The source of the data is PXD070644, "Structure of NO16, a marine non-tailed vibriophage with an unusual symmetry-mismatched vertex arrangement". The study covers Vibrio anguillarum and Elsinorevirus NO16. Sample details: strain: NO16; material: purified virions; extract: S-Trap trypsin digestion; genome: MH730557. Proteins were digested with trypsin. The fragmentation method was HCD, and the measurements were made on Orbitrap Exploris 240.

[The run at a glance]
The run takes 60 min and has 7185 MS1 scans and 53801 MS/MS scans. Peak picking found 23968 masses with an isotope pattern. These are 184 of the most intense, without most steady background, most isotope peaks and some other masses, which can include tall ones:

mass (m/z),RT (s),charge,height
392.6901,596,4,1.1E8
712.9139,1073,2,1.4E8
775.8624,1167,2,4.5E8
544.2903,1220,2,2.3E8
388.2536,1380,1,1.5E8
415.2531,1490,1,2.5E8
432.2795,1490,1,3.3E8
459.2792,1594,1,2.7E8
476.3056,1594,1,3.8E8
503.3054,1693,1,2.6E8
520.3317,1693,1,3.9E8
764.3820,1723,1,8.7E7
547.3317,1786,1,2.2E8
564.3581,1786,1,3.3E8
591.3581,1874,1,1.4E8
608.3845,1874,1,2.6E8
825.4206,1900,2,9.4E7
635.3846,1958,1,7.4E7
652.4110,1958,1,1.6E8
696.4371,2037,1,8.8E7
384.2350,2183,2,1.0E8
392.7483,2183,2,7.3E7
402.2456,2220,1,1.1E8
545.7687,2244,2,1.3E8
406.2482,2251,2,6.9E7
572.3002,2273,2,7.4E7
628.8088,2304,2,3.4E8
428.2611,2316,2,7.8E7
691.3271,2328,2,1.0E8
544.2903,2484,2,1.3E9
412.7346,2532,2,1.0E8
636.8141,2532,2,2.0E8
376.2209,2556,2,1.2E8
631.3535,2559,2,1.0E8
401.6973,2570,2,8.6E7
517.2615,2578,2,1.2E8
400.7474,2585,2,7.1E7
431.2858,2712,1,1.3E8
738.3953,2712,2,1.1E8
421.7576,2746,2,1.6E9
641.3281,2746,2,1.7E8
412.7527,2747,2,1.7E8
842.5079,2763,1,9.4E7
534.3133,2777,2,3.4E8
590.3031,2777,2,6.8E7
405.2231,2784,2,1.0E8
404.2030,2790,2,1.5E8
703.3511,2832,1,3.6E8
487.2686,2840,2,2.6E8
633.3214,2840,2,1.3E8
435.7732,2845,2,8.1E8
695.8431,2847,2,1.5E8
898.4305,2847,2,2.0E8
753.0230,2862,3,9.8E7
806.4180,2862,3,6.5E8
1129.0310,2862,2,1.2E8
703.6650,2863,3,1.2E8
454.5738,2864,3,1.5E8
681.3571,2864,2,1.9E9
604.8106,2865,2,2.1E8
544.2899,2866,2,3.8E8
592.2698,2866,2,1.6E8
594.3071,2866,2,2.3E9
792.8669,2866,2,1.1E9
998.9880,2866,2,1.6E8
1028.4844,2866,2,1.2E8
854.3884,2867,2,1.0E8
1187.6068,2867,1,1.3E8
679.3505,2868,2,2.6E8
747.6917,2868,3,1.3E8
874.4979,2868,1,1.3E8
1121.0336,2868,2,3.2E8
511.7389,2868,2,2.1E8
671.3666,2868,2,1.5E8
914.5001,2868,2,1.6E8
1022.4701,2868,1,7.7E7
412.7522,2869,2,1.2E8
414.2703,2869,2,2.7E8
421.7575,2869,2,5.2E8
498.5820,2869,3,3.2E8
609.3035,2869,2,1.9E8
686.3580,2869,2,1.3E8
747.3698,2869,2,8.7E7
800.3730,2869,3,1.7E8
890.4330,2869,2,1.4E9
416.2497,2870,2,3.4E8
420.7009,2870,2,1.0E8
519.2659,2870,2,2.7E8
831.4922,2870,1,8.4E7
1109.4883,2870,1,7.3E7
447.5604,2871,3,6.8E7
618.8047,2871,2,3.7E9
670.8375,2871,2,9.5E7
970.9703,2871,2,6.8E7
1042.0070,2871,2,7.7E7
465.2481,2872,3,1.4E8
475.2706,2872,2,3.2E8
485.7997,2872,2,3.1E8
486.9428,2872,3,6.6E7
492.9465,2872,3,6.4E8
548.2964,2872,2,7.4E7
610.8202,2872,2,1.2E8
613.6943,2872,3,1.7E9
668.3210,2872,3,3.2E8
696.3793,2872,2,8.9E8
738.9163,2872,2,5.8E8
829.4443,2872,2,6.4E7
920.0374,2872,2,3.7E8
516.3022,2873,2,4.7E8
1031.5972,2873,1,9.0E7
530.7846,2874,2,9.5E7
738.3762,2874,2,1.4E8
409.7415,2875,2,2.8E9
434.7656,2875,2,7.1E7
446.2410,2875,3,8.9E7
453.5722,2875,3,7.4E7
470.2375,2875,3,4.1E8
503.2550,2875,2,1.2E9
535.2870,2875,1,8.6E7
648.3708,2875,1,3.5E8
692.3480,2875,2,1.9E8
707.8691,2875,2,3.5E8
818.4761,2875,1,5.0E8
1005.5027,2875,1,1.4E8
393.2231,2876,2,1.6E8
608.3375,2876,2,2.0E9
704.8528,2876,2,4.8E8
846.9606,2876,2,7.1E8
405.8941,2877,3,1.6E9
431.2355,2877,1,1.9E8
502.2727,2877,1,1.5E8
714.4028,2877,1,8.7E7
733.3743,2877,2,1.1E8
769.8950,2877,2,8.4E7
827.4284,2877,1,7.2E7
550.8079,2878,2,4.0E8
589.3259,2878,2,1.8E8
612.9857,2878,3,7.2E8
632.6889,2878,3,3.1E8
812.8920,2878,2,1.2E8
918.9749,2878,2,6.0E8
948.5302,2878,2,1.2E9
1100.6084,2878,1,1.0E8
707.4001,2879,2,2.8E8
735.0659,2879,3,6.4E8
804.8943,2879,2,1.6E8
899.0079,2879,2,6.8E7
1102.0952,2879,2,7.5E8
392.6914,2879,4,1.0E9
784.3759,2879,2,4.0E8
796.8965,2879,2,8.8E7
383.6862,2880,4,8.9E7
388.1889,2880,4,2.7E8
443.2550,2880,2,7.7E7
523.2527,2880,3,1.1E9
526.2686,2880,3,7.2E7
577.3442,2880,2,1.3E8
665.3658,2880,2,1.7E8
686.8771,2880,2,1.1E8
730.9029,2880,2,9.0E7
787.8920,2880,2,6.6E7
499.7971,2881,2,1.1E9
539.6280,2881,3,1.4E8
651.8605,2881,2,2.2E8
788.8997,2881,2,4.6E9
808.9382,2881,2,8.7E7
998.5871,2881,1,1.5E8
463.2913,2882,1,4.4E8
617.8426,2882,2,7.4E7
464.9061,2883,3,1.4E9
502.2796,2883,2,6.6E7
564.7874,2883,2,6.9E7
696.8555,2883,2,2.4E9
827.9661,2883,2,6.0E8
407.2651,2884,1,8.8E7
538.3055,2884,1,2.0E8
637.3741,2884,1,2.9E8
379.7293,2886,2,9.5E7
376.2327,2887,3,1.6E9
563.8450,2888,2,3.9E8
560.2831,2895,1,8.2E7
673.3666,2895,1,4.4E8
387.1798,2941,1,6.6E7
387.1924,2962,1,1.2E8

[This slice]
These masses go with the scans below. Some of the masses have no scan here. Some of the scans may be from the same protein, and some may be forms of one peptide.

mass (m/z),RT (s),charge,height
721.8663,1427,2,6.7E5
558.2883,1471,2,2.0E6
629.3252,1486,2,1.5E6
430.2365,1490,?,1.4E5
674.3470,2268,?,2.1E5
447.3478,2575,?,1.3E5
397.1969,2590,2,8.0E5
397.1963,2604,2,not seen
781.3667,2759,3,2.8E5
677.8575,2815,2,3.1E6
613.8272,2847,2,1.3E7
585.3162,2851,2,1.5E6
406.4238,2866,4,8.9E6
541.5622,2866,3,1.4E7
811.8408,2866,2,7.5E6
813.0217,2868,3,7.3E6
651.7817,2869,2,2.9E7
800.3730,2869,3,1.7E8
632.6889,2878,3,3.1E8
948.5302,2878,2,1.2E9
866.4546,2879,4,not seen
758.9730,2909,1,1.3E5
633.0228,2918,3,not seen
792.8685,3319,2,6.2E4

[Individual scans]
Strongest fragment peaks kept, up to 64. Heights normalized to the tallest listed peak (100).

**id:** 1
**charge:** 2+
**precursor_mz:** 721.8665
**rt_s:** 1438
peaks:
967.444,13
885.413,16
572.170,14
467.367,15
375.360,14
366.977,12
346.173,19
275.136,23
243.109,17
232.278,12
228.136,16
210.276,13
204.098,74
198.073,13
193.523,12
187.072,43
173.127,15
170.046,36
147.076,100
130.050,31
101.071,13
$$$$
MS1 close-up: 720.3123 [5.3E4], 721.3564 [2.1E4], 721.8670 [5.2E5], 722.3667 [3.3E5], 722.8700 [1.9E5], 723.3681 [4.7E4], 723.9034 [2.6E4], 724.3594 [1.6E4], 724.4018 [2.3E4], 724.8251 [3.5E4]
Candidate: INQANESAGVLAAGQ 90%
Source protein: Uncharacterized protein (EAY07_15825, A0AAW4ALV7)
Marked peaks: {"147.08": "y1 +Q", "204.10": "y2 +G", "275.14": "y3 +A", "346.17": "y4 +A", "228.14": "b2 +IN", "885.41": "b9", "130.05": "y1-NH3", "187.07": "y2-NH3", "967.44": "b10-NH3", "243.11": "int. NQ", "101.07": "imm. Q"}

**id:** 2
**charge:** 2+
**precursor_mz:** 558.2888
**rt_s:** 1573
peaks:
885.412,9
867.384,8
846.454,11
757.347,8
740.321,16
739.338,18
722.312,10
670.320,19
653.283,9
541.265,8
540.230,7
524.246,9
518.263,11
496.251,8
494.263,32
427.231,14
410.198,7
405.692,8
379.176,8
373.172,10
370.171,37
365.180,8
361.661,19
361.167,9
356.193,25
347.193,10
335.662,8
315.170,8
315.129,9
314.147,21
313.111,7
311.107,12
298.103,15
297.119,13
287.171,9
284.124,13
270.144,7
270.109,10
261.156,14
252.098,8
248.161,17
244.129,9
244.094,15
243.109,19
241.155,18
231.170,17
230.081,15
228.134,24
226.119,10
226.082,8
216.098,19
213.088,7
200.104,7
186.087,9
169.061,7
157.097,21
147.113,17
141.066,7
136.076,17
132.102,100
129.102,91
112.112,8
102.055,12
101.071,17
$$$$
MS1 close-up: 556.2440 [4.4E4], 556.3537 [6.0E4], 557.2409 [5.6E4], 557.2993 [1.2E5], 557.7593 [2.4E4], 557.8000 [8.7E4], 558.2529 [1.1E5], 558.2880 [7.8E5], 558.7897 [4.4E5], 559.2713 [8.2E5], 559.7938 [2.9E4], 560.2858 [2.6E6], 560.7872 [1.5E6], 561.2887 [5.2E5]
Candidate: INQANESAGVL 99%
Source protein: Uncharacterized protein (EAY07_15825, A0AAW4ALV7)
Marked peaks: {"132.10": "y1 +L", "231.17": "y2 +V", "228.13": "b2 +IN", "356.19": "b3 +Q", "427.23": "b4 +A", "541.27": "b5 +N", "670.32": "b6 +E", "757.35": "b7 +S", "885.41": "b9 +AG", "410.20": "b4-NH3", "524.25": "b5-NH3", "653.28": "b6-NH3", "739.34": "b7-H2O", "740.32": "b7-NH3", "867.38": "b9-H2O", "216.10": "int. SAG", "297.12": "int. ANE-H2O", "314.15": "int. NQA", "315.13": "int. ANE", "101.07": "imm. Q", "102.06": "imm. E"}

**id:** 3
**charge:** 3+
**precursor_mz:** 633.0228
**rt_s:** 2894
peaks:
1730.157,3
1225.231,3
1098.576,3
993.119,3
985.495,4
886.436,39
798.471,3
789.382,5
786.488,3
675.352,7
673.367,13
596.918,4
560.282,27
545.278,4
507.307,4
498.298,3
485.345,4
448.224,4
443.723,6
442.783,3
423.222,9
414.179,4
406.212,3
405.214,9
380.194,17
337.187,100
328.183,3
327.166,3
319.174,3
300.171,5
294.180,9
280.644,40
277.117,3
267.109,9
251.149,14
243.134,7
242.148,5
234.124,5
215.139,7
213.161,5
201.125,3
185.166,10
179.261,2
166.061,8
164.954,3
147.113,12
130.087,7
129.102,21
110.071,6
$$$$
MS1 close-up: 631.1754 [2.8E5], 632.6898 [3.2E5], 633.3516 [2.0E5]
Candidate: LVSGSILQLVPNNLESGR selected as M+1 90%
Source protein: Uncharacterized protein (EAY07_15825, A0AAW4ALV7)
Marked peaks: {"319.17": "y3 +SGR", "675.35": "y6 +NLE", "789.38": "y7 +N", "886.44": "y8 +P", "443.72": "y8^2", "985.50": "y9 +V", "1098.58": "y10 +L", "213.16": "b2 +LV", "798.47": "b8", "185.17": "a2"}

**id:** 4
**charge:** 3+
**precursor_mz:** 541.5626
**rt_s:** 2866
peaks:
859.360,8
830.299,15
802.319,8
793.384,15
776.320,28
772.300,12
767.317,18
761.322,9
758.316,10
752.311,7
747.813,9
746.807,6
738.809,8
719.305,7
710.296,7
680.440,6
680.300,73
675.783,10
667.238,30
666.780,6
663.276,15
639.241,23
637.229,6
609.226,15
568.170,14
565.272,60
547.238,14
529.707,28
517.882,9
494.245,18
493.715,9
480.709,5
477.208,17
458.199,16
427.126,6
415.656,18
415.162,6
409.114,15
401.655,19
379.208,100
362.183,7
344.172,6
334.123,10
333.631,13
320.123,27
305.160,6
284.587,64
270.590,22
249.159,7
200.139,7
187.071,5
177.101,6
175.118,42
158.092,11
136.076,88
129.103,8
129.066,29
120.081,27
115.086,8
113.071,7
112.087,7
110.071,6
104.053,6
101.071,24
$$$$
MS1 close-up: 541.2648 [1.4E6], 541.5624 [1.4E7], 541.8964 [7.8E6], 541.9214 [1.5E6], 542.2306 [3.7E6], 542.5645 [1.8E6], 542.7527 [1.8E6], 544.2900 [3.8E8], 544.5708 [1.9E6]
Candidate: AGGSGAEVYIDADGFR plus a calcium ion in place of two protons (+37.947 Da), site not determined 90%
Source protein: Uncharacterized protein (EAY07_15825, A0AAW4ALV7)
Marked peaks: {"175.12": "y1 +R", "379.21": "y3 +GF", "565.27": "y5 +AD", "680.30": "y6 +D", "793.38": "y7 +I", "675.78": "y12^2", "719.31": "y13^2 +S", "747.81": "y14^2 +G", "776.32": "y15^2 +G", "517.88": "y15^3", "129.07": "b2 +AG", "568.17": "b7", "667.24": "b8 +V", "830.30": "b9 +Y", "305.16": "y2-NH3", "362.18": "y3-NH3", "477.21": "y4-NH3", "663.28": "y6-NH3", "666.78": "y12-H2O^2", "710.30": "y13-H2O^2", "738.81": "y14-H2O^2", "767.32": "y15-H2O^2", "101.07": "a2", "158.09": "a3", "639.24": "a8", "187.07": "int. DA", "320.12": "int. DGF", "112.09": "imm. R-NH3", "120.08": "imm. F", "136.08": "imm. Y"}

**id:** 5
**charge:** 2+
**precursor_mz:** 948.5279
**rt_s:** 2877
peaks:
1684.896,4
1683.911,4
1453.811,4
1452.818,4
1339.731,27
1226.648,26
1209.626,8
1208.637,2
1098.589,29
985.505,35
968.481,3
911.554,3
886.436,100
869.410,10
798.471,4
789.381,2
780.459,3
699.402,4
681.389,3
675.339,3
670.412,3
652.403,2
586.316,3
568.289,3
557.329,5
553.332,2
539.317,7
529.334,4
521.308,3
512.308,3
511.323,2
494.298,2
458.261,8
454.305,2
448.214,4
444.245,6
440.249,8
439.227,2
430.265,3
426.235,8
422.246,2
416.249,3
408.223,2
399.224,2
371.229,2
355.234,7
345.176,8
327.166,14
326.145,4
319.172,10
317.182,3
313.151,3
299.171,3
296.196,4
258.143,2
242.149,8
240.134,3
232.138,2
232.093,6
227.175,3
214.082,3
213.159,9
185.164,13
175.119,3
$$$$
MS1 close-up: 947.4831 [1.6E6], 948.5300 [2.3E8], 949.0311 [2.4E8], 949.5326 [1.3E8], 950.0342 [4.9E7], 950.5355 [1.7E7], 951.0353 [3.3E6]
Candidate: LVSGSILQLVPNNLESGR 99%
Source protein: Uncharacterized protein (EAY07_15825, A0AAW4ALV7)
Marked peaks: {"175.12": "y1 +R", "232.14": "y2 +G", "319.17": "y3 +S", "448.21": "y4 +E", "675.34": "y6 +NL", "789.38": "y7 +N", "886.44": "y8 +P", "985.51": "y9 +V", "1098.59": "y10 +L", "1226.65": "y11 +Q", "1339.73": "y12 +L", "1452.82": "y13 +I", "1683.91": "y16 +SGS", "213.16": "b2 +LV", "444.25": "b5 +SGS", "557.33": "b6 +I", "670.41": "b7 +L", "798.47": "b8 +Q", "911.55": "b9 +L", "869.41": "y8-NH3", "968.48": "y9-NH3", "1208.64": "y11-H2O", "1209.63": "y11-NH3", "426.24": "b5-H2O", "539.32": "b6-H2O", "652.40": "b7-H2O", "780.46": "b8-H2O", "185.16": "a2", "416.25": "a5", "529.33": "a6", "214.08": "int. SGS-H2O", "227.18": "int. IL", "232.09": "int. SGS", "240.13": "int. GSI-H2O", "242.15": "int. LQ", "258.14": "int. GSI", "326.15": "int. PNN", "345.18": "int. SGSI", "355.23": "int. ILQ", "371.23": "int. GSIL", "439.23": "int. PNNL", "454.31": "int. LQLV", "1453.81": "y13 M+1"}

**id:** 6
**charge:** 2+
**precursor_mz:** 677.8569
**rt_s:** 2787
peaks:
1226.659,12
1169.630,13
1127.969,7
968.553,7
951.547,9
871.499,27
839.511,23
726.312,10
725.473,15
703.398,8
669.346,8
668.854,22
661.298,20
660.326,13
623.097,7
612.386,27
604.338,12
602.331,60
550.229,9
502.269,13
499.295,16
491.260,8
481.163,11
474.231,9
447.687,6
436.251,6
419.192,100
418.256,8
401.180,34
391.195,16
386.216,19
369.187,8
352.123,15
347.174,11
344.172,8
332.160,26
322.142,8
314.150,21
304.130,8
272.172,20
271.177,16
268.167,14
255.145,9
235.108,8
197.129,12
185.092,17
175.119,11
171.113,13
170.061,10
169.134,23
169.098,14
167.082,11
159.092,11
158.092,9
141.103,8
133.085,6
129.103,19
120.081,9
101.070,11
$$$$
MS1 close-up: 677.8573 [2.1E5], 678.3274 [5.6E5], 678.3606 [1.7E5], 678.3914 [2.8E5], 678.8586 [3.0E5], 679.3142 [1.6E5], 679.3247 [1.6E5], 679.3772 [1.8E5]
Candidate: QGGGSENLLINPR 99%
Source protein: Uncharacterized protein (EAY07_15825, A0AAW4ALV7)
Marked peaks: {"175.12": "y1 +R", "272.17": "y2 +P", "386.22": "y3 +N", "499.30": "y4 +I", "612.39": "y5 +L", "725.47": "y6 +L", "839.51": "y7 +N", "968.55": "y8 +E", "1169.63": "y11 +GGS", "1226.66": "y12 +G", "255.15": "y2-NH3", "369.19": "y3-NH3", "726.31": "b8-NH3", "101.07": "a1", "158.09": "a2", "668.85": "p-H2O^2", "669.35": "p-NH3^2"}

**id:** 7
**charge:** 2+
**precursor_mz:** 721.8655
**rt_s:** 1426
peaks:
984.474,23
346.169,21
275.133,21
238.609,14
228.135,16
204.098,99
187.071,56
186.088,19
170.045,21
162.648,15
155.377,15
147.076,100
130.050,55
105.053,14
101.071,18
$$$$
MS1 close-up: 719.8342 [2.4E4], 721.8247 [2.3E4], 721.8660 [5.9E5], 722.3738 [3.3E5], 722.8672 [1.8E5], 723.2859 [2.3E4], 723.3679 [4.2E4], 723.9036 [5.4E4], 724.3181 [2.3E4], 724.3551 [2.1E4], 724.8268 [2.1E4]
Same precursor as scan 1 and at about the same time. The peaks in common include that scan's b2, y1, y2, y3 and y4.
Candidate: INQANESAGVLAAGQ 90%
Source protein: Uncharacterized protein (EAY07_15825, A0AAW4ALV7)
Marked peaks: {"147.08": "y1 +Q", "204.10": "y2 +G", "275.13": "y3 +A", "346.17": "y4 +A", "228.14": "b2 +IN", "984.47": "b10", "130.05": "y1-NH3", "186.09": "y2-H2O", "187.07": "y2-NH3", "101.07": "imm. Q"}

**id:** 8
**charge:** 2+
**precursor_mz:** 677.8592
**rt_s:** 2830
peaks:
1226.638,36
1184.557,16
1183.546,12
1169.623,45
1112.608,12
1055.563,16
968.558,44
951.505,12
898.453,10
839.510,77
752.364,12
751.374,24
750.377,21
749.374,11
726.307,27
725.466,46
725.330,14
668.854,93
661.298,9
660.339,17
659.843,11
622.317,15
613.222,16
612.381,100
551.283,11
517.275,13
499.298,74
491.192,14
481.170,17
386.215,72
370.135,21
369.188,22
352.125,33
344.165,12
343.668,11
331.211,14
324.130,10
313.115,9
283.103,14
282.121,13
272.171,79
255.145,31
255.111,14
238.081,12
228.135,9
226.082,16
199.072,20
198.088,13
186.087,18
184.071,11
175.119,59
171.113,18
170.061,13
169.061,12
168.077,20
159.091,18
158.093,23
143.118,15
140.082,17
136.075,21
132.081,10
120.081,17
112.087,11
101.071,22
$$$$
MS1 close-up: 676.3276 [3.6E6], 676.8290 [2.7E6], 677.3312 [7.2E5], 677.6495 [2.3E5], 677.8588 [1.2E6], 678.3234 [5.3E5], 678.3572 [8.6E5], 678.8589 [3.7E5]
Same precursor as scan 6. Shared peaks include that scan's y3, y4, y5, y6, y7, y8, y11 and y12.
Candidate: QGGGSENLLINPR 99%
Source protein: Uncharacterized protein (EAY07_15825, A0AAW4ALV7)
Marked peaks: {"175.12": "y1 +R", "272.17": "y2 +P", "386.22": "y3 +N", "499.30": "y4 +I", "612.38": "y5 +L", "725.47": "y6 +L", "839.51": "y7 +N", "968.56": "y8 +E", "1112.61": "y10 +GS", "1169.62": "y11 +G", "1226.64": "y12 +G", "186.09": "b2 +QG", "255.15": "y2-NH3", "369.19": "y3-NH3", "168.08": "b2-H2O", "169.06": "b2-NH3", "226.08": "b3-NH3", "282.12": "b4-H2O", "283.10": "b4-NH3", "370.14": "b5-NH3", "613.22": "b7-NH3", "726.31": "b8-NH3", "101.07": "a1", "158.09": "a2", "668.85": "p-H2O^2", "228.14": "int. NL", "112.09": "imm. R-NH3"}

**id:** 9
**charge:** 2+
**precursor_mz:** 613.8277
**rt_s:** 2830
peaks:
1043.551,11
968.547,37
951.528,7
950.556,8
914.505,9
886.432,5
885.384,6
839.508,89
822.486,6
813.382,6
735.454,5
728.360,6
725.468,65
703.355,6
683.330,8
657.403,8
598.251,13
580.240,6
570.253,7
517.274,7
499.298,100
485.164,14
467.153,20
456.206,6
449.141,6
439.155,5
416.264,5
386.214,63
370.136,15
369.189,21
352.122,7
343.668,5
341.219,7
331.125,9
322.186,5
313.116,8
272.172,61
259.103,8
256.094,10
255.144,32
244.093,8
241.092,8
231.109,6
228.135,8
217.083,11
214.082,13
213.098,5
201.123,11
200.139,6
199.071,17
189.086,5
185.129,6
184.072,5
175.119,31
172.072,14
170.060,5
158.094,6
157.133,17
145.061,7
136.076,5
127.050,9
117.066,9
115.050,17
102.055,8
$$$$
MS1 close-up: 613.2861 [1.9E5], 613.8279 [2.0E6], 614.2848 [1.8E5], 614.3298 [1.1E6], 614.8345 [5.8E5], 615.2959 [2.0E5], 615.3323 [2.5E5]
Compared with scan 6, the neutral mass is about 128.06 Da lighter. The peaks in common include that scan's y1, y2, y3, y4, y6, y7 and y8.
Candidate: GGGSENLLINPR 99%
Source protein: Uncharacterized protein (EAY07_15825, A0AAW4ALV7)
Marked peaks: {"175.12": "y1 +R", "272.17": "y2 +P", "386.21": "y3 +N", "499.30": "y4 +I", "725.47": "y6 +LL", "839.51": "y7 +N", "968.55": "y8 +E", "115.05": "b2 +GG", "172.07": "b3 +G", "259.10": "b4 +S", "728.36": "b8", "158.09": "y1-NH3", "255.14": "y2-NH3", "369.19": "y3-NH3", "822.49": "y7-NH3", "951.53": "y8-NH3", "241.09": "b4-H2O", "370.14": "b5-H2O", "485.16": "b6-NH3", "598.25": "b7-NH3", "231.11": "a4", "117.07": "int. GS-CO", "127.05": "int. GS-H2O", "145.06": "int. GS", "189.09": "int. SE-CO", "199.07": "int. SE-H2O", "200.14": "int. NL-CO", "217.08": "int. SE", "228.14": "int. NL", "244.09": "int. EN", "313.12": "int. SEN-H2O", "331.13": "int. SEN", "341.22": "int. NLL", "102.06": "imm. E"}

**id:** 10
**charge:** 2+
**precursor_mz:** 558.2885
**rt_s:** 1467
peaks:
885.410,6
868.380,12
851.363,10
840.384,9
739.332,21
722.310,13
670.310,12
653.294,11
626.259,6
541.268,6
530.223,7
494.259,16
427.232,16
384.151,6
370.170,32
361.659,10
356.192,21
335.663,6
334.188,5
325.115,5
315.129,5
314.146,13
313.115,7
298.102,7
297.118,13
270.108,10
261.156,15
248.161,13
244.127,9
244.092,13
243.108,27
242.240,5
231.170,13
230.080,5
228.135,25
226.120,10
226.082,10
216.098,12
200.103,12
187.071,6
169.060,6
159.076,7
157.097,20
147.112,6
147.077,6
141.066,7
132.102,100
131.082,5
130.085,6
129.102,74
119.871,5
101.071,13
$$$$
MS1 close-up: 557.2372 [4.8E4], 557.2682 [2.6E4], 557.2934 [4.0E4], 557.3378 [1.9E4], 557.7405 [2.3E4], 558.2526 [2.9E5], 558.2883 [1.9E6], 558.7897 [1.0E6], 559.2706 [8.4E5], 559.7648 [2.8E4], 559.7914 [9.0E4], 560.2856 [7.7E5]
Same precursor as scan 2, but 2 min earlier. The peaks in common include scan 2's b2, b3, b4, b5, b6, b9, y1 and y2.
Candidate: INQANESAGVL 99%
Source protein: Uncharacterized protein (EAY07_15825, A0AAW4ALV7)
Marked peaks: {"132.10": "y1 +L", "231.17": "y2 +V", "228.14": "b2 +IN", "356.19": "b3 +Q", "427.23": "b4 +A", "541.27": "b5 +N", "670.31": "b6 +E", "885.41": "b9 +SAG", "653.29": "b6-NH3", "739.33": "b7-H2O", "868.38": "b9-NH3", "216.10": "int. SAG", "297.12": "int. ANE-H2O", "314.15": "int. NQA", "315.13": "int. ANE", "101.07": "imm. Q"}

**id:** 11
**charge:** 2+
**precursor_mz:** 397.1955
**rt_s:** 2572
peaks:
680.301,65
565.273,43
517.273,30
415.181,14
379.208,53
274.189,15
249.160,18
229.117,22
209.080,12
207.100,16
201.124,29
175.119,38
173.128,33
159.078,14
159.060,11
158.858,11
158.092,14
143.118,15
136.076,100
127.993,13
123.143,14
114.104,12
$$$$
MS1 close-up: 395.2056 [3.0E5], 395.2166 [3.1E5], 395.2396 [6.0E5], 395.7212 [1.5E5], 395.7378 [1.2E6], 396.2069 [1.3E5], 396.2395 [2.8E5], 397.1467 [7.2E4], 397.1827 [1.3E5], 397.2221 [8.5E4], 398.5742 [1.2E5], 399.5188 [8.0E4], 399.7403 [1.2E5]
Compared with scan 4, the neutral mass is about 829.29 Da lighter. Shared peaks include that scan's y1, y3, y5 and y6.
Candidate: IDADGFR 95%
Source protein: Uncharacterized protein (EAY07_15825, A0AAW4ALV7)
Marked peaks: {"175.12": "y1 +R", "379.21": "y3 +GF", "565.27": "y5 +AD", "680.30": "y6 +D", "229.12": "b2 +ID", "415.18": "b4 +AD", "158.09": "y1-NH3", "201.12": "a2"}

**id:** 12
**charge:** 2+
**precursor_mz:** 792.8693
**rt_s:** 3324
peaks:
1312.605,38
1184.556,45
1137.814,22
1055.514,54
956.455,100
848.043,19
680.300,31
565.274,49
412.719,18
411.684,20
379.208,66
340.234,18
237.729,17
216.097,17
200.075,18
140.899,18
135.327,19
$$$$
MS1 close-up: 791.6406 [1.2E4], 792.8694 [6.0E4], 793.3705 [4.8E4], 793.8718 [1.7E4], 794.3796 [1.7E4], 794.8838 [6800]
Compared with scan 4, the neutral mass is about 37.94 Da lighter. Recurring here: that scan's y3, y5 and y6.
Candidate: AGGSGAEVYIDADGFR 90%
Source protein: Uncharacterized protein (EAY07_15825, A0AAW4ALV7)
Marked peaks: {"379.21": "y3 +GFR", "565.27": "y5 +AD", "680.30": "y6 +D", "956.46": "y8 +YI", "1055.51": "y9 +V", "1184.56": "y10 +E", "1312.61": "y12 +GA", "216.10": "int. SGA"}

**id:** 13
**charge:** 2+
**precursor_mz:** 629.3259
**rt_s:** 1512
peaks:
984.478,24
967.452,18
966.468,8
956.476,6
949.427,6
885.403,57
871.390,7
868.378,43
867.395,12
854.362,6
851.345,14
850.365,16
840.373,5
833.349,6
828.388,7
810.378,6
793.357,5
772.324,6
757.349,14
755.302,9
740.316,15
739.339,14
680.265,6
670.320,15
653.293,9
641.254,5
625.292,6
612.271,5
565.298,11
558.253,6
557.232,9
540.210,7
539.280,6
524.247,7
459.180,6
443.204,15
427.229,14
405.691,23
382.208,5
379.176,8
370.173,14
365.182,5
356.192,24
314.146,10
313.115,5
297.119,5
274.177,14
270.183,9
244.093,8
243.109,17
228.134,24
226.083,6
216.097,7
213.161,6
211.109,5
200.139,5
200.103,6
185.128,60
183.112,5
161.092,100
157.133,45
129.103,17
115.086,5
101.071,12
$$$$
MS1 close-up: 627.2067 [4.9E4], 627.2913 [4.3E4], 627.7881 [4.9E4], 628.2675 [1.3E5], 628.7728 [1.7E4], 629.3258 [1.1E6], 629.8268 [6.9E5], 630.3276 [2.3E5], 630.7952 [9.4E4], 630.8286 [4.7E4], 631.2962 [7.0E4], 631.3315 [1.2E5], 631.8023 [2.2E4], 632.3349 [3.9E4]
Compared with scan 2, this peptide measures about 142.07 Da heavier. Shared peaks include that scan's b2, b3, b4, b6, b7 and b9. Shifted by that mass: that scan's y1 to 274.18 (y3 here).
Candidate: INQANESAGVLAA 99%
Source protein: Uncharacterized protein (EAY07_15825, A0AAW4ALV7)
Marked peaks: {"161.09": "y2 +AA", "274.18": "y3 +L", "228.13": "b2 +IN", "356.19": "b3 +Q", "427.23": "b4 +A", "670.32": "b6 +NE", "757.35": "b7 +S", "828.39": "b8 +A", "885.40": "b9 +G", "984.48": "b10 +V", "211.11": "b2-NH3", "524.25": "b5-NH3", "653.29": "b6-NH3", "739.34": "b7-H2O", "740.32": "b7-NH3", "810.38": "b8-H2O", "867.40": "b9-H2O", "868.38": "b9-NH3", "966.47": "b10-H2O", "967.45": "b10-NH3", "200.14": "a2", "956.48": "a10", "157.13": "int. LA-CO", "185.13": "int. LA", "200.10": "int. QA", "213.16": "int. VL", "216.10": "int. SAG", "226.08": "int. NE-H2O", "243.11": "int. NQ", "244.09": "int. NE", "270.18": "int. GVL", "314.15": "int. NQA", "101.07": "imm. Q"}

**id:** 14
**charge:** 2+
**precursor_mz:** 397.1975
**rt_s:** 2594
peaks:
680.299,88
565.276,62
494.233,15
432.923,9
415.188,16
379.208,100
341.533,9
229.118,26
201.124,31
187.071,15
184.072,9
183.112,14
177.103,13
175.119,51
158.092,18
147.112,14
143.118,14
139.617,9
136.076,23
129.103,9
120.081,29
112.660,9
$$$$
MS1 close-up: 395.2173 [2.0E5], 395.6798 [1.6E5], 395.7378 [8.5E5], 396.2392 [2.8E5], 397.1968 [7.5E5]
Same precursor as scan 11 and at about the same time. Recurring here: scan 11's b2, y1, y3, y5 and y6.
Candidate: IDADGFR 90%
Source protein: Uncharacterized protein (EAY07_15825, A0AAW4ALV7)
Marked peaks: {"175.12": "y1 +R", "379.21": "y3 +GF", "494.23": "y4 +D", "565.28": "y5 +A", "680.30": "y6 +D", "229.12": "b2 +ID", "158.09": "y1-NH3", "201.12": "a2", "187.07": "int. DA", "120.08": "imm. F"}

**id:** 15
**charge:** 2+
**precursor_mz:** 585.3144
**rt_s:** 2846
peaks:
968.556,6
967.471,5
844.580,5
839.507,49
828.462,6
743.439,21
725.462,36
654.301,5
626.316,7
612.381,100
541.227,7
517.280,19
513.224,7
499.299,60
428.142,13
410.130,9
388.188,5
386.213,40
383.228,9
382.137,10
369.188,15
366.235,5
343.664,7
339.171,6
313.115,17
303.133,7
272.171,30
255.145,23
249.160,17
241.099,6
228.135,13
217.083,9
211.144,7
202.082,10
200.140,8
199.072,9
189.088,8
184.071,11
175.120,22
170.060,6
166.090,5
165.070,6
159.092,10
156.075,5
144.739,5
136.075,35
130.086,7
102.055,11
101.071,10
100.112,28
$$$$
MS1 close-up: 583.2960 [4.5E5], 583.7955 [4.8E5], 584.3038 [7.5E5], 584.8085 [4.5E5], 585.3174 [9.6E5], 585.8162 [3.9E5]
Compared with scan 9, the neutral mass is about 57.03 Da lighter. Recurring here: that scan's y1, y2, y3, y4, y6, y7 and y8. Shifted by that mass: scan 9's b4 to 202.08 (b3 here).
Candidate: GGSENLLINPR 99%
Source protein: Uncharacterized protein (EAY07_15825, A0AAW4ALV7)
Marked peaks: {"175.12": "y1 +R", "272.17": "y2 +P", "386.21": "y3 +N", "499.30": "y4 +I", "612.38": "y5 +L", "725.46": "y6 +L", "839.51": "y7 +N", "968.56": "y8 +E", "202.08": "b3 +GGS", "255.15": "y2-NH3", "369.19": "y3-NH3", "184.07": "b3-H2O", "313.12": "b4-H2O", "428.14": "b5-NH3", "541.23": "b6-NH3", "654.30": "b7-NH3", "189.09": "int. SE-CO", "199.07": "int. SE-H2O", "200.14": "int. NL-CO", "217.08": "int. SE", "228.14": "int. NL", "102.06": "imm. E"}

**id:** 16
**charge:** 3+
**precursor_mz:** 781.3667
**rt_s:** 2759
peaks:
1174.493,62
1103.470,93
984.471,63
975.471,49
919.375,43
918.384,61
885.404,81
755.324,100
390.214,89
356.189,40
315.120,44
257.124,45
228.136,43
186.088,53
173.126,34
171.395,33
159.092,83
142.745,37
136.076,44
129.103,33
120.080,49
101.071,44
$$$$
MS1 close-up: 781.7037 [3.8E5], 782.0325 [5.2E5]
Compared with scan 1, the neutral mass is about 899.36 Da heavier. The peaks in common include that scan's b2 and b9. Moved by the same mass: that scan's y2 to 1103.47 (y9 here), y3 to 1174.49 (y10 here).
Candidate: INQANESAGVLAAGQYFCDGWK 90%
Source protein: Uncharacterized protein (EAY07_15825, A0AAW4ALV7)
Marked peaks: {"390.21": "y3 +GWK", "755.32": "y6 +FCD", "918.38": "y7 +Y", "1103.47": "y9 +GQ", "1174.49": "y10 +A", "228.14": "b2 +IN", "356.19": "b3 +Q", "885.40": "b9", "984.47": "b10 +V", "129.10": "y1-H2O", "186.09": "int. AN", "257.12": "int. AGQ", "101.07": "imm. Q", "120.08": "imm. F", "136.08": "imm. Y", "159.09": "imm. W"}

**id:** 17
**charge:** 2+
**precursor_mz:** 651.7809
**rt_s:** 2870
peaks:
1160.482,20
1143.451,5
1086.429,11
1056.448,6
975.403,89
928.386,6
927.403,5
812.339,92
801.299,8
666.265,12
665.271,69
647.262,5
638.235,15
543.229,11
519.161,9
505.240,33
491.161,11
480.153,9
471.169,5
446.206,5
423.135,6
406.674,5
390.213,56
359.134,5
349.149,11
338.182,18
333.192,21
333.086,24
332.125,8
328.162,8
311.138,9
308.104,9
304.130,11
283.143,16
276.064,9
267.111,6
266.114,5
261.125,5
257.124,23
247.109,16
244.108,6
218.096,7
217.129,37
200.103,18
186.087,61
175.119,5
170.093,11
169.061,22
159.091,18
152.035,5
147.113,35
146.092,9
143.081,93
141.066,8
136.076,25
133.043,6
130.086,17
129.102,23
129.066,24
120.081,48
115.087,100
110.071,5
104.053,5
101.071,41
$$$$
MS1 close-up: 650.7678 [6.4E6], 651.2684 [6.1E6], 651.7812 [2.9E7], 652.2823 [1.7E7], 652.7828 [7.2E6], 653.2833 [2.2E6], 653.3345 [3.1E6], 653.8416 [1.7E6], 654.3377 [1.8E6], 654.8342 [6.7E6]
Candidate: AAGQYFC[Carbamidomethyl]DGWK 99%
Source protein: Uncharacterized protein (EAY07_15825, A0AAW4ALV7)
Marked peaks: {"147.11": "y1 +K", "333.19": "y2 +W", "390.21": "y3 +G", "505.24": "y4 +D", "665.27": "y5 +C[Carbamidomethyl]", "812.34": "y6 +F", "406.67": "y6^2", "975.40": "y7 +Y", "1160.48": "y9 +GQ", "143.08": "b2 +AA", "200.10": "b3 +G", "328.16": "b4 +Q", "129.10": "y1-H2O", "130.09": "y1-NH3", "647.26": "y5-H2O", "1086.43": "y8-NH3", "543.23": "y8-H2O^2", "1143.45": "y9-NH3", "311.14": "b4-NH3", "115.09": "a2", "129.07": "int. AG", "186.09": "int. GQ", "244.11": "int. GW", "257.12": "int. AGQ", "276.06": "int. C[Carbamidomethyl]D", "308.10": "int. FC[Carbamidomethyl]", "333.09": "int. C[Carbamidomethyl]DG", "349.15": "int. GQY", "359.13": "int. DGW", "423.14": "int. FC[Carbamidomethyl]D", "471.17": "int. YFC[Carbamidomethyl]", "480.15": "int. FC[Carbamidomethyl]DG", "101.07": "imm. Q", "120.08": "imm. F", "133.04": "imm. C(cam)", "136.08": "imm. Y", "159.09": "imm. W"}

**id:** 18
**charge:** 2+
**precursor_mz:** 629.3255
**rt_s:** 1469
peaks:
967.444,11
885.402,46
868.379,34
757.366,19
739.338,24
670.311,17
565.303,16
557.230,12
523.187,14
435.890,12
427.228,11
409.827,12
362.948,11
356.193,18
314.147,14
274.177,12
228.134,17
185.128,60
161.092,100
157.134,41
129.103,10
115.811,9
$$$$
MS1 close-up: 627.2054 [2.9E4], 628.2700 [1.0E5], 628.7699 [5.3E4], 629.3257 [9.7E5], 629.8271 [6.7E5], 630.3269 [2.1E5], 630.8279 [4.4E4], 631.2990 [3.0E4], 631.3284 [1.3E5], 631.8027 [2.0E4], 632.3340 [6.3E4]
Same precursor as scan 13. The peaks in common include scan 13's b2, b3, b4, b6, b9, y2 and y3.
Candidate: INQANESAGVLAA 99%
Source protein: Uncharacterized protein (EAY07_15825, A0AAW4ALV7)
Marked peaks: {"161.09": "y2 +AA", "274.18": "y3 +L", "228.13": "b2 +IN", "356.19": "b3 +Q", "427.23": "b4 +A", "670.31": "b6 +NE", "885.40": "b9 +SAG", "739.34": "b7-H2O", "868.38": "b9-NH3", "967.44": "b10-NH3", "157.13": "int. LA-CO", "185.13": "int. LA", "314.15": "int. NQA"}

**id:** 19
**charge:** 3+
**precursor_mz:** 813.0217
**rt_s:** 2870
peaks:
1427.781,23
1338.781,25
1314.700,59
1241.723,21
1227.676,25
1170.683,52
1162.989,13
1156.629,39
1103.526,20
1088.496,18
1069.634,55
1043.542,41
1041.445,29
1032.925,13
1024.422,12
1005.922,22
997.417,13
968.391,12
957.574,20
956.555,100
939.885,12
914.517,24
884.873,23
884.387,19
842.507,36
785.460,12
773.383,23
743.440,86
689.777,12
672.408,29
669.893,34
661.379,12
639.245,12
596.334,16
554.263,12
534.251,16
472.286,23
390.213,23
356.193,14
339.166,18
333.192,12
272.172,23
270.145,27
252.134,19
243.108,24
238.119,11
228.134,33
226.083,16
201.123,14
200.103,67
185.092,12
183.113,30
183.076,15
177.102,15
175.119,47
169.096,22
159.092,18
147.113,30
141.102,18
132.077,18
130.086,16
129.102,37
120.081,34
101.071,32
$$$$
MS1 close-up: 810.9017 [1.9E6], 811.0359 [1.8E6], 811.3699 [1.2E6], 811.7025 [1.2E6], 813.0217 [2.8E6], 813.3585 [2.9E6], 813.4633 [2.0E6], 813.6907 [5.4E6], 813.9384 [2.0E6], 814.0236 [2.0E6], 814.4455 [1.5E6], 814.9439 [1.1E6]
Candidate: INQANESAGVLAAGQYFC[Carbamidomethyl]DGWK + a calcium ion in place of two protons (+37.947 Da) (site open) 40%
Source protein: Uncharacterized protein (EAY07_15825, A0AAW4ALV7), if the peptide is right
Marked peaks: {"147.11": "y1 +K", "333.19": "y2 +W", "390.21": "y3 +G", "1005.92": "y18^2", "1041.45": "y19^2 +A", "228.13": "b2 +IN", "356.19": "b3 +Q", "129.10": "y1-H2O", "130.09": "y1-NH3", "939.89": "y17-H2O^2", "1032.93": "y19-NH3^2", "339.17": "b3-NH3", "101.07": "imm. Q", "120.08": "imm. F", "159.09": "imm. W"}

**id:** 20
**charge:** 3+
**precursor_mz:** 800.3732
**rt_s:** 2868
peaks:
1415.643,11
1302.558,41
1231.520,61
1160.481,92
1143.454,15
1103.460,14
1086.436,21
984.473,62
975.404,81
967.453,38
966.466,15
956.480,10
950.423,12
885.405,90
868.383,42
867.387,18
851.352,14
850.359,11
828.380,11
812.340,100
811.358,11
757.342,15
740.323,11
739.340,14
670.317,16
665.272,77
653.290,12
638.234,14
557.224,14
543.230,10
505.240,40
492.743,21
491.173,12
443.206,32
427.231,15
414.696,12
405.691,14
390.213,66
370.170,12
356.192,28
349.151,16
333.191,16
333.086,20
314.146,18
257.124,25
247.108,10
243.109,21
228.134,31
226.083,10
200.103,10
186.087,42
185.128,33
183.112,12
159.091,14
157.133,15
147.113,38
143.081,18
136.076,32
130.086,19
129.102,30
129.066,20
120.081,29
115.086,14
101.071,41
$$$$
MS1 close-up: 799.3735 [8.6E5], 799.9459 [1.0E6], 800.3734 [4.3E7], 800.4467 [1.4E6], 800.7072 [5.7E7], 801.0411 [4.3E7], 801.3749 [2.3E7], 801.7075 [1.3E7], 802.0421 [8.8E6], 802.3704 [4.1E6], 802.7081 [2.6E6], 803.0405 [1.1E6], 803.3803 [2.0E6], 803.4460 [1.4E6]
Compared with scan 16, this peptide measures about 57.02 Da heavier. Recurring here: that scan's b2, b3, b9, b10 and y3. Moved by the same mass: scan 16's y6 to 812.34, y7 to 975.40, y9 to 1160.48, y10 to 1231.52.
Candidate: INQANESAGVLAAGQYFC[Carbamidomethyl]DGWK 99%
Source protein: Uncharacterized protein (EAY07_15825, A0AAW4ALV7)
Marked peaks: {"147.11": "y1 +K", "333.19": "y2 +W", "390.21": "y3 +G", "505.24": "y4 +D", "665.27": "y5 +C[Carbamidomethyl]", "812.34": "y6 +F", "975.40": "y7 +Y", "1103.46": "y8 +Q", "1160.48": "y9 +G", "1231.52": "y10 +A", "1302.56": "y11 +A", "1415.64": "y12 +L", "228.13": "b2 +IN", "356.19": "b3 +Q", "427.23": "b4 +A", "670.32": "b6 +NE", "757.34": "b7 +S", "828.38": "b8 +A", "885.41": "b9 +G", "984.47": "b10 +V", "129.10": "y1-H2O", "130.09": "y1-NH3", "1086.44": "y8-NH3", "543.23": "y8-H2O^2", "1143.45": "y9-NH3", "653.29": "b6-NH3", "739.34": "b7-H2O", "740.32": "b7-NH3", "811.36": "b8-NH3", "867.39": "b9-H2O", "868.38": "b9-NH3", "966.47": "b10-H2O", "967.45": "b10-NH3", "956.48": "a10", "115.09": "int. AA-CO", "129.07": "int. AG", "143.08": "int. AA", "157.13": "int. LA-CO", "185.13": "int. LA", "186.09": "int. AN", "200.10": "int. QA", "243.11": "int. NQ", "257.12": "int. AGQ", "314.15": "int. NQA", "333.09": "int. C[Carbamidomethyl]DG", "349.15": "int. GQY", "101.07": "imm. Q", "120.08": "imm. F", "136.08": "imm. Y", "159.09": "imm. W"}

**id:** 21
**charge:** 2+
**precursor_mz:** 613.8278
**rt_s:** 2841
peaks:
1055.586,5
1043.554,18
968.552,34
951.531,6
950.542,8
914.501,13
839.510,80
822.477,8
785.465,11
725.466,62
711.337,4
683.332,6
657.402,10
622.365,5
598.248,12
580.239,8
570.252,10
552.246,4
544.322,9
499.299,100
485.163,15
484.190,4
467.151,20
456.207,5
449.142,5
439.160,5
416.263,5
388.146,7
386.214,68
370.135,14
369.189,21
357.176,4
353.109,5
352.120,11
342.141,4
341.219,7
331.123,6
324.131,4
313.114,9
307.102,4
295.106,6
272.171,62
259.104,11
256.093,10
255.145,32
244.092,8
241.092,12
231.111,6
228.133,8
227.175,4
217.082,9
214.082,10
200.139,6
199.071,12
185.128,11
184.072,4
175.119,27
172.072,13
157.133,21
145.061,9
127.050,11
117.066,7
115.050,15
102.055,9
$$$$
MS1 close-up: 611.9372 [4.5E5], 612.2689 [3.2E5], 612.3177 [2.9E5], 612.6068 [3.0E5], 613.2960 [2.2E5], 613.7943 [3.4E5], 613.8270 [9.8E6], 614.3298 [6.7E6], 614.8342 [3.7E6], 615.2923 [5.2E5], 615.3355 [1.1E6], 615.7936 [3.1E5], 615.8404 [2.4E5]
The same precursor as scan 9 and at about the same time. Recurring here: scan 9's b4, y1, y2, y3, y4, y6, y7 and y8.
Candidate: GGGSENLLINPR 99%
Source protein: Uncharacterized protein (EAY07_15825, A0AAW4ALV7)
Marked peaks: {"175.12": "y1 +R", "272.17": "y2 +P", "386.21": "y3 +N", "499.30": "y4 +I", "725.47": "y6 +LL", "839.51": "y7 +N", "968.55": "y8 +E", "1055.59": "y9 +S", "115.05": "b2 +GG", "172.07": "b3 +G", "259.10": "b4 +S", "388.15": "b5 +E", "255.15": "y2-NH3", "369.19": "y3-NH3", "822.48": "y7-NH3", "950.54": "y8-H2O", "951.53": "y8-NH3", "241.09": "b4-H2O", "370.14": "b5-H2O", "485.16": "b6-NH3", "598.25": "b7-NH3", "711.34": "b8-NH3", "231.11": "a4", "117.07": "int. GS-CO", "127.05": "int. GS-H2O", "145.06": "int. GS", "199.07": "int. SE-H2O", "200.14": "int. NL-CO", "217.08": "int. SE", "227.18": "int. LL", "228.13": "int. NL", "244.09": "int. EN", "313.11": "int. SEN-H2O", "331.12": "int. SEN", "341.22": "int. NLL", "357.18": "int. ENL", "102.06": "imm. E"}

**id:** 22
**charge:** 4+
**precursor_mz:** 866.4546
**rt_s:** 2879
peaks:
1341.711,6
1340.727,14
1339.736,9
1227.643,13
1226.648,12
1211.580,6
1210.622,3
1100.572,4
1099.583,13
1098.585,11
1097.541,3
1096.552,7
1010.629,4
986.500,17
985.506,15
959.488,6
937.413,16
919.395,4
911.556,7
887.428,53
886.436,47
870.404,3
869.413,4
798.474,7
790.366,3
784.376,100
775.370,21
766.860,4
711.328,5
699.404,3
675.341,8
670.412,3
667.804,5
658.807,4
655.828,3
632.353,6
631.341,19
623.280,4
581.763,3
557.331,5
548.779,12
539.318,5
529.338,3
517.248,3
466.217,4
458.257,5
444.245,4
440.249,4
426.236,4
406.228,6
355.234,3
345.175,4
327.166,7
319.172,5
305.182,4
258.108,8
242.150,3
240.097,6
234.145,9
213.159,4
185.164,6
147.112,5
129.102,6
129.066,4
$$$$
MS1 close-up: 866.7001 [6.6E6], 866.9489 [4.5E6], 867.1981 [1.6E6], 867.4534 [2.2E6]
Candidate: AGGSGAEVYIDADGFRLVSGSILQLVPNNLESGR selected as M+1 55%
Source protein: Uncharacterized protein (EAY07_15825, A0AAW4ALV7), if the peptide is right
Marked peaks: {"319.17": "y3 +SGR", "675.34": "y6 +NLE", "886.44": "y8 +PN", "985.51": "y9 +V", "1098.59": "y10 +L", "1226.65": "y11 +Q", "1339.74": "y12 +L", "129.07": "b2 +AG", "869.41": "y8-NH3", "887.43": "b10-H2O", "240.10": "int. GAE-H2O", "258.11": "int. GAE", "345.18": "int. SGSI", "355.23": "int. ILQ", "1099.58": "y10 M+1", "1227.64": "y11 M+1"}

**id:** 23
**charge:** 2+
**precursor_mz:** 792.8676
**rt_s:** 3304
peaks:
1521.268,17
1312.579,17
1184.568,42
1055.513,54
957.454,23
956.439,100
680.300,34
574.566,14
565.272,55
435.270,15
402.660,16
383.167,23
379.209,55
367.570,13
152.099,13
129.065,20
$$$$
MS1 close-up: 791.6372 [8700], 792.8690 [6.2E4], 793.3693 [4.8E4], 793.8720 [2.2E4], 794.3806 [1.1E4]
Same precursor as scan 12 and at about the same time. The peaks in common include that scan's y3, y5, y6, y8, y9 and y10.
Candidate: AGGSGAEVYIDADGFR 90%
Source protein: Uncharacterized protein (EAY07_15825, A0AAW4ALV7)
Marked peaks: {"379.21": "y3 +GFR", "565.27": "y5 +AD", "680.30": "y6 +D", "956.44": "y8 +YI", "1055.51": "y9 +V", "1184.57": "y10 +E", "129.07": "b2 +AG", "383.17": "b6-H2O"}

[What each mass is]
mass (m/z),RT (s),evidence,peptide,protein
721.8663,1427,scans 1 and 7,INQANESAGVLAAGQ,Uncharacterized protein (A0AAW4ALV7)
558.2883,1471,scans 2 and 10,INQANESAGVL,Uncharacterized protein (A0AAW4ALV7)
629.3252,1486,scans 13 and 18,INQANESAGVLAA,Uncharacterized protein (A0AAW4ALV7)
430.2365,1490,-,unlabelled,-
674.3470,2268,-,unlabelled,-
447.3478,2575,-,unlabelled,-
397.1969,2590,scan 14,IDADGFR,Uncharacterized protein (A0AAW4ALV7)
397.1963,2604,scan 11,IDADGFR,Uncharacterized protein (A0AAW4ALV7)
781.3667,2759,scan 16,INQANESAGVLAAGQYFCDGWK,Uncharacterized protein (A0AAW4ALV7)
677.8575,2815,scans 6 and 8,QGGGSENLLINPR,Uncharacterized protein (A0AAW4ALV7)
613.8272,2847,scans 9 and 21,GGGSENLLINPR,Uncharacterized protein (A0AAW4ALV7)
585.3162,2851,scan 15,GGSENLLINPR,Uncharacterized protein (A0AAW4ALV7)
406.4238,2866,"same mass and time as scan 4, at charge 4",AGGSGAEVYIDADGFR + a calcium ion in place of two protons (+37.947 Da) (site open),Uncharacterized protein (A0AAW4ALV7)
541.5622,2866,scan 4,"AGGSGAEVYIDADGFR and a calcium ion in place of two protons (+37.947 Da), position not fixed by the fragments",Uncharacterized protein (A0AAW4ALV7)
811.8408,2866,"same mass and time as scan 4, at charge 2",AGGSGAEVYIDADGFR with a calcium ion in place of two protons (+37.947 Da) (unlocalised),Uncharacterized protein (A0AAW4ALV7)
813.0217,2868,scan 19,INQANESAGVLAAGQYFC[Carbamidomethyl]DGWK + a calcium ion in place of two protons (+37.947 Da) (site open) (only a guess),"Uncharacterized protein (A0AAW4ALV7), if the peptide is right"
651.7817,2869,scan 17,AAGQYFC[Carbamidomethyl]DGWK,Uncharacterized protein (A0AAW4ALV7)
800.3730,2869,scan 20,INQANESAGVLAAGQYFC[Carbamidomethyl]DGWK,Uncharacterized protein (A0AAW4ALV7)
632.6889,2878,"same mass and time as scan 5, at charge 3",LVSGSILQLVPNNLESGR,Uncharacterized protein (A0AAW4ALV7)
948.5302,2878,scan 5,LVSGSILQLVPNNLESGR,Uncharacterized protein (A0AAW4ALV7)
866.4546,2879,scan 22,AGGSGAEVYIDADGFRLVSGSILQLVPNNLESGR selected as M+1 (uncertain),"Uncharacterized protein (A0AAW4ALV7), if the peptide is right"
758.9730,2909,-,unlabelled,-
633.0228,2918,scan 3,LVSGSILQLVPNNLESGR selected as M+1,Uncharacterized protein (A0AAW4ALV7)
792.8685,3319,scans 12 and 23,AGGSGAEVYIDADGFR,Uncharacterized protein (A0AAW4ALV7)

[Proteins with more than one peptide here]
- Scans 1, 2, 3, 4, 5, 6, 7, 8, 9, 10, 11, 12, 13, 14, 15, 16, 17, 18, 20, 21 and 23: 11 peptides of Uncharacterized protein (EAY07_15825, A0AAW4ALV7). These scans cover residues 20-32 and 35-90 of its 235 residues. Scans 19 and 22 may belong here too.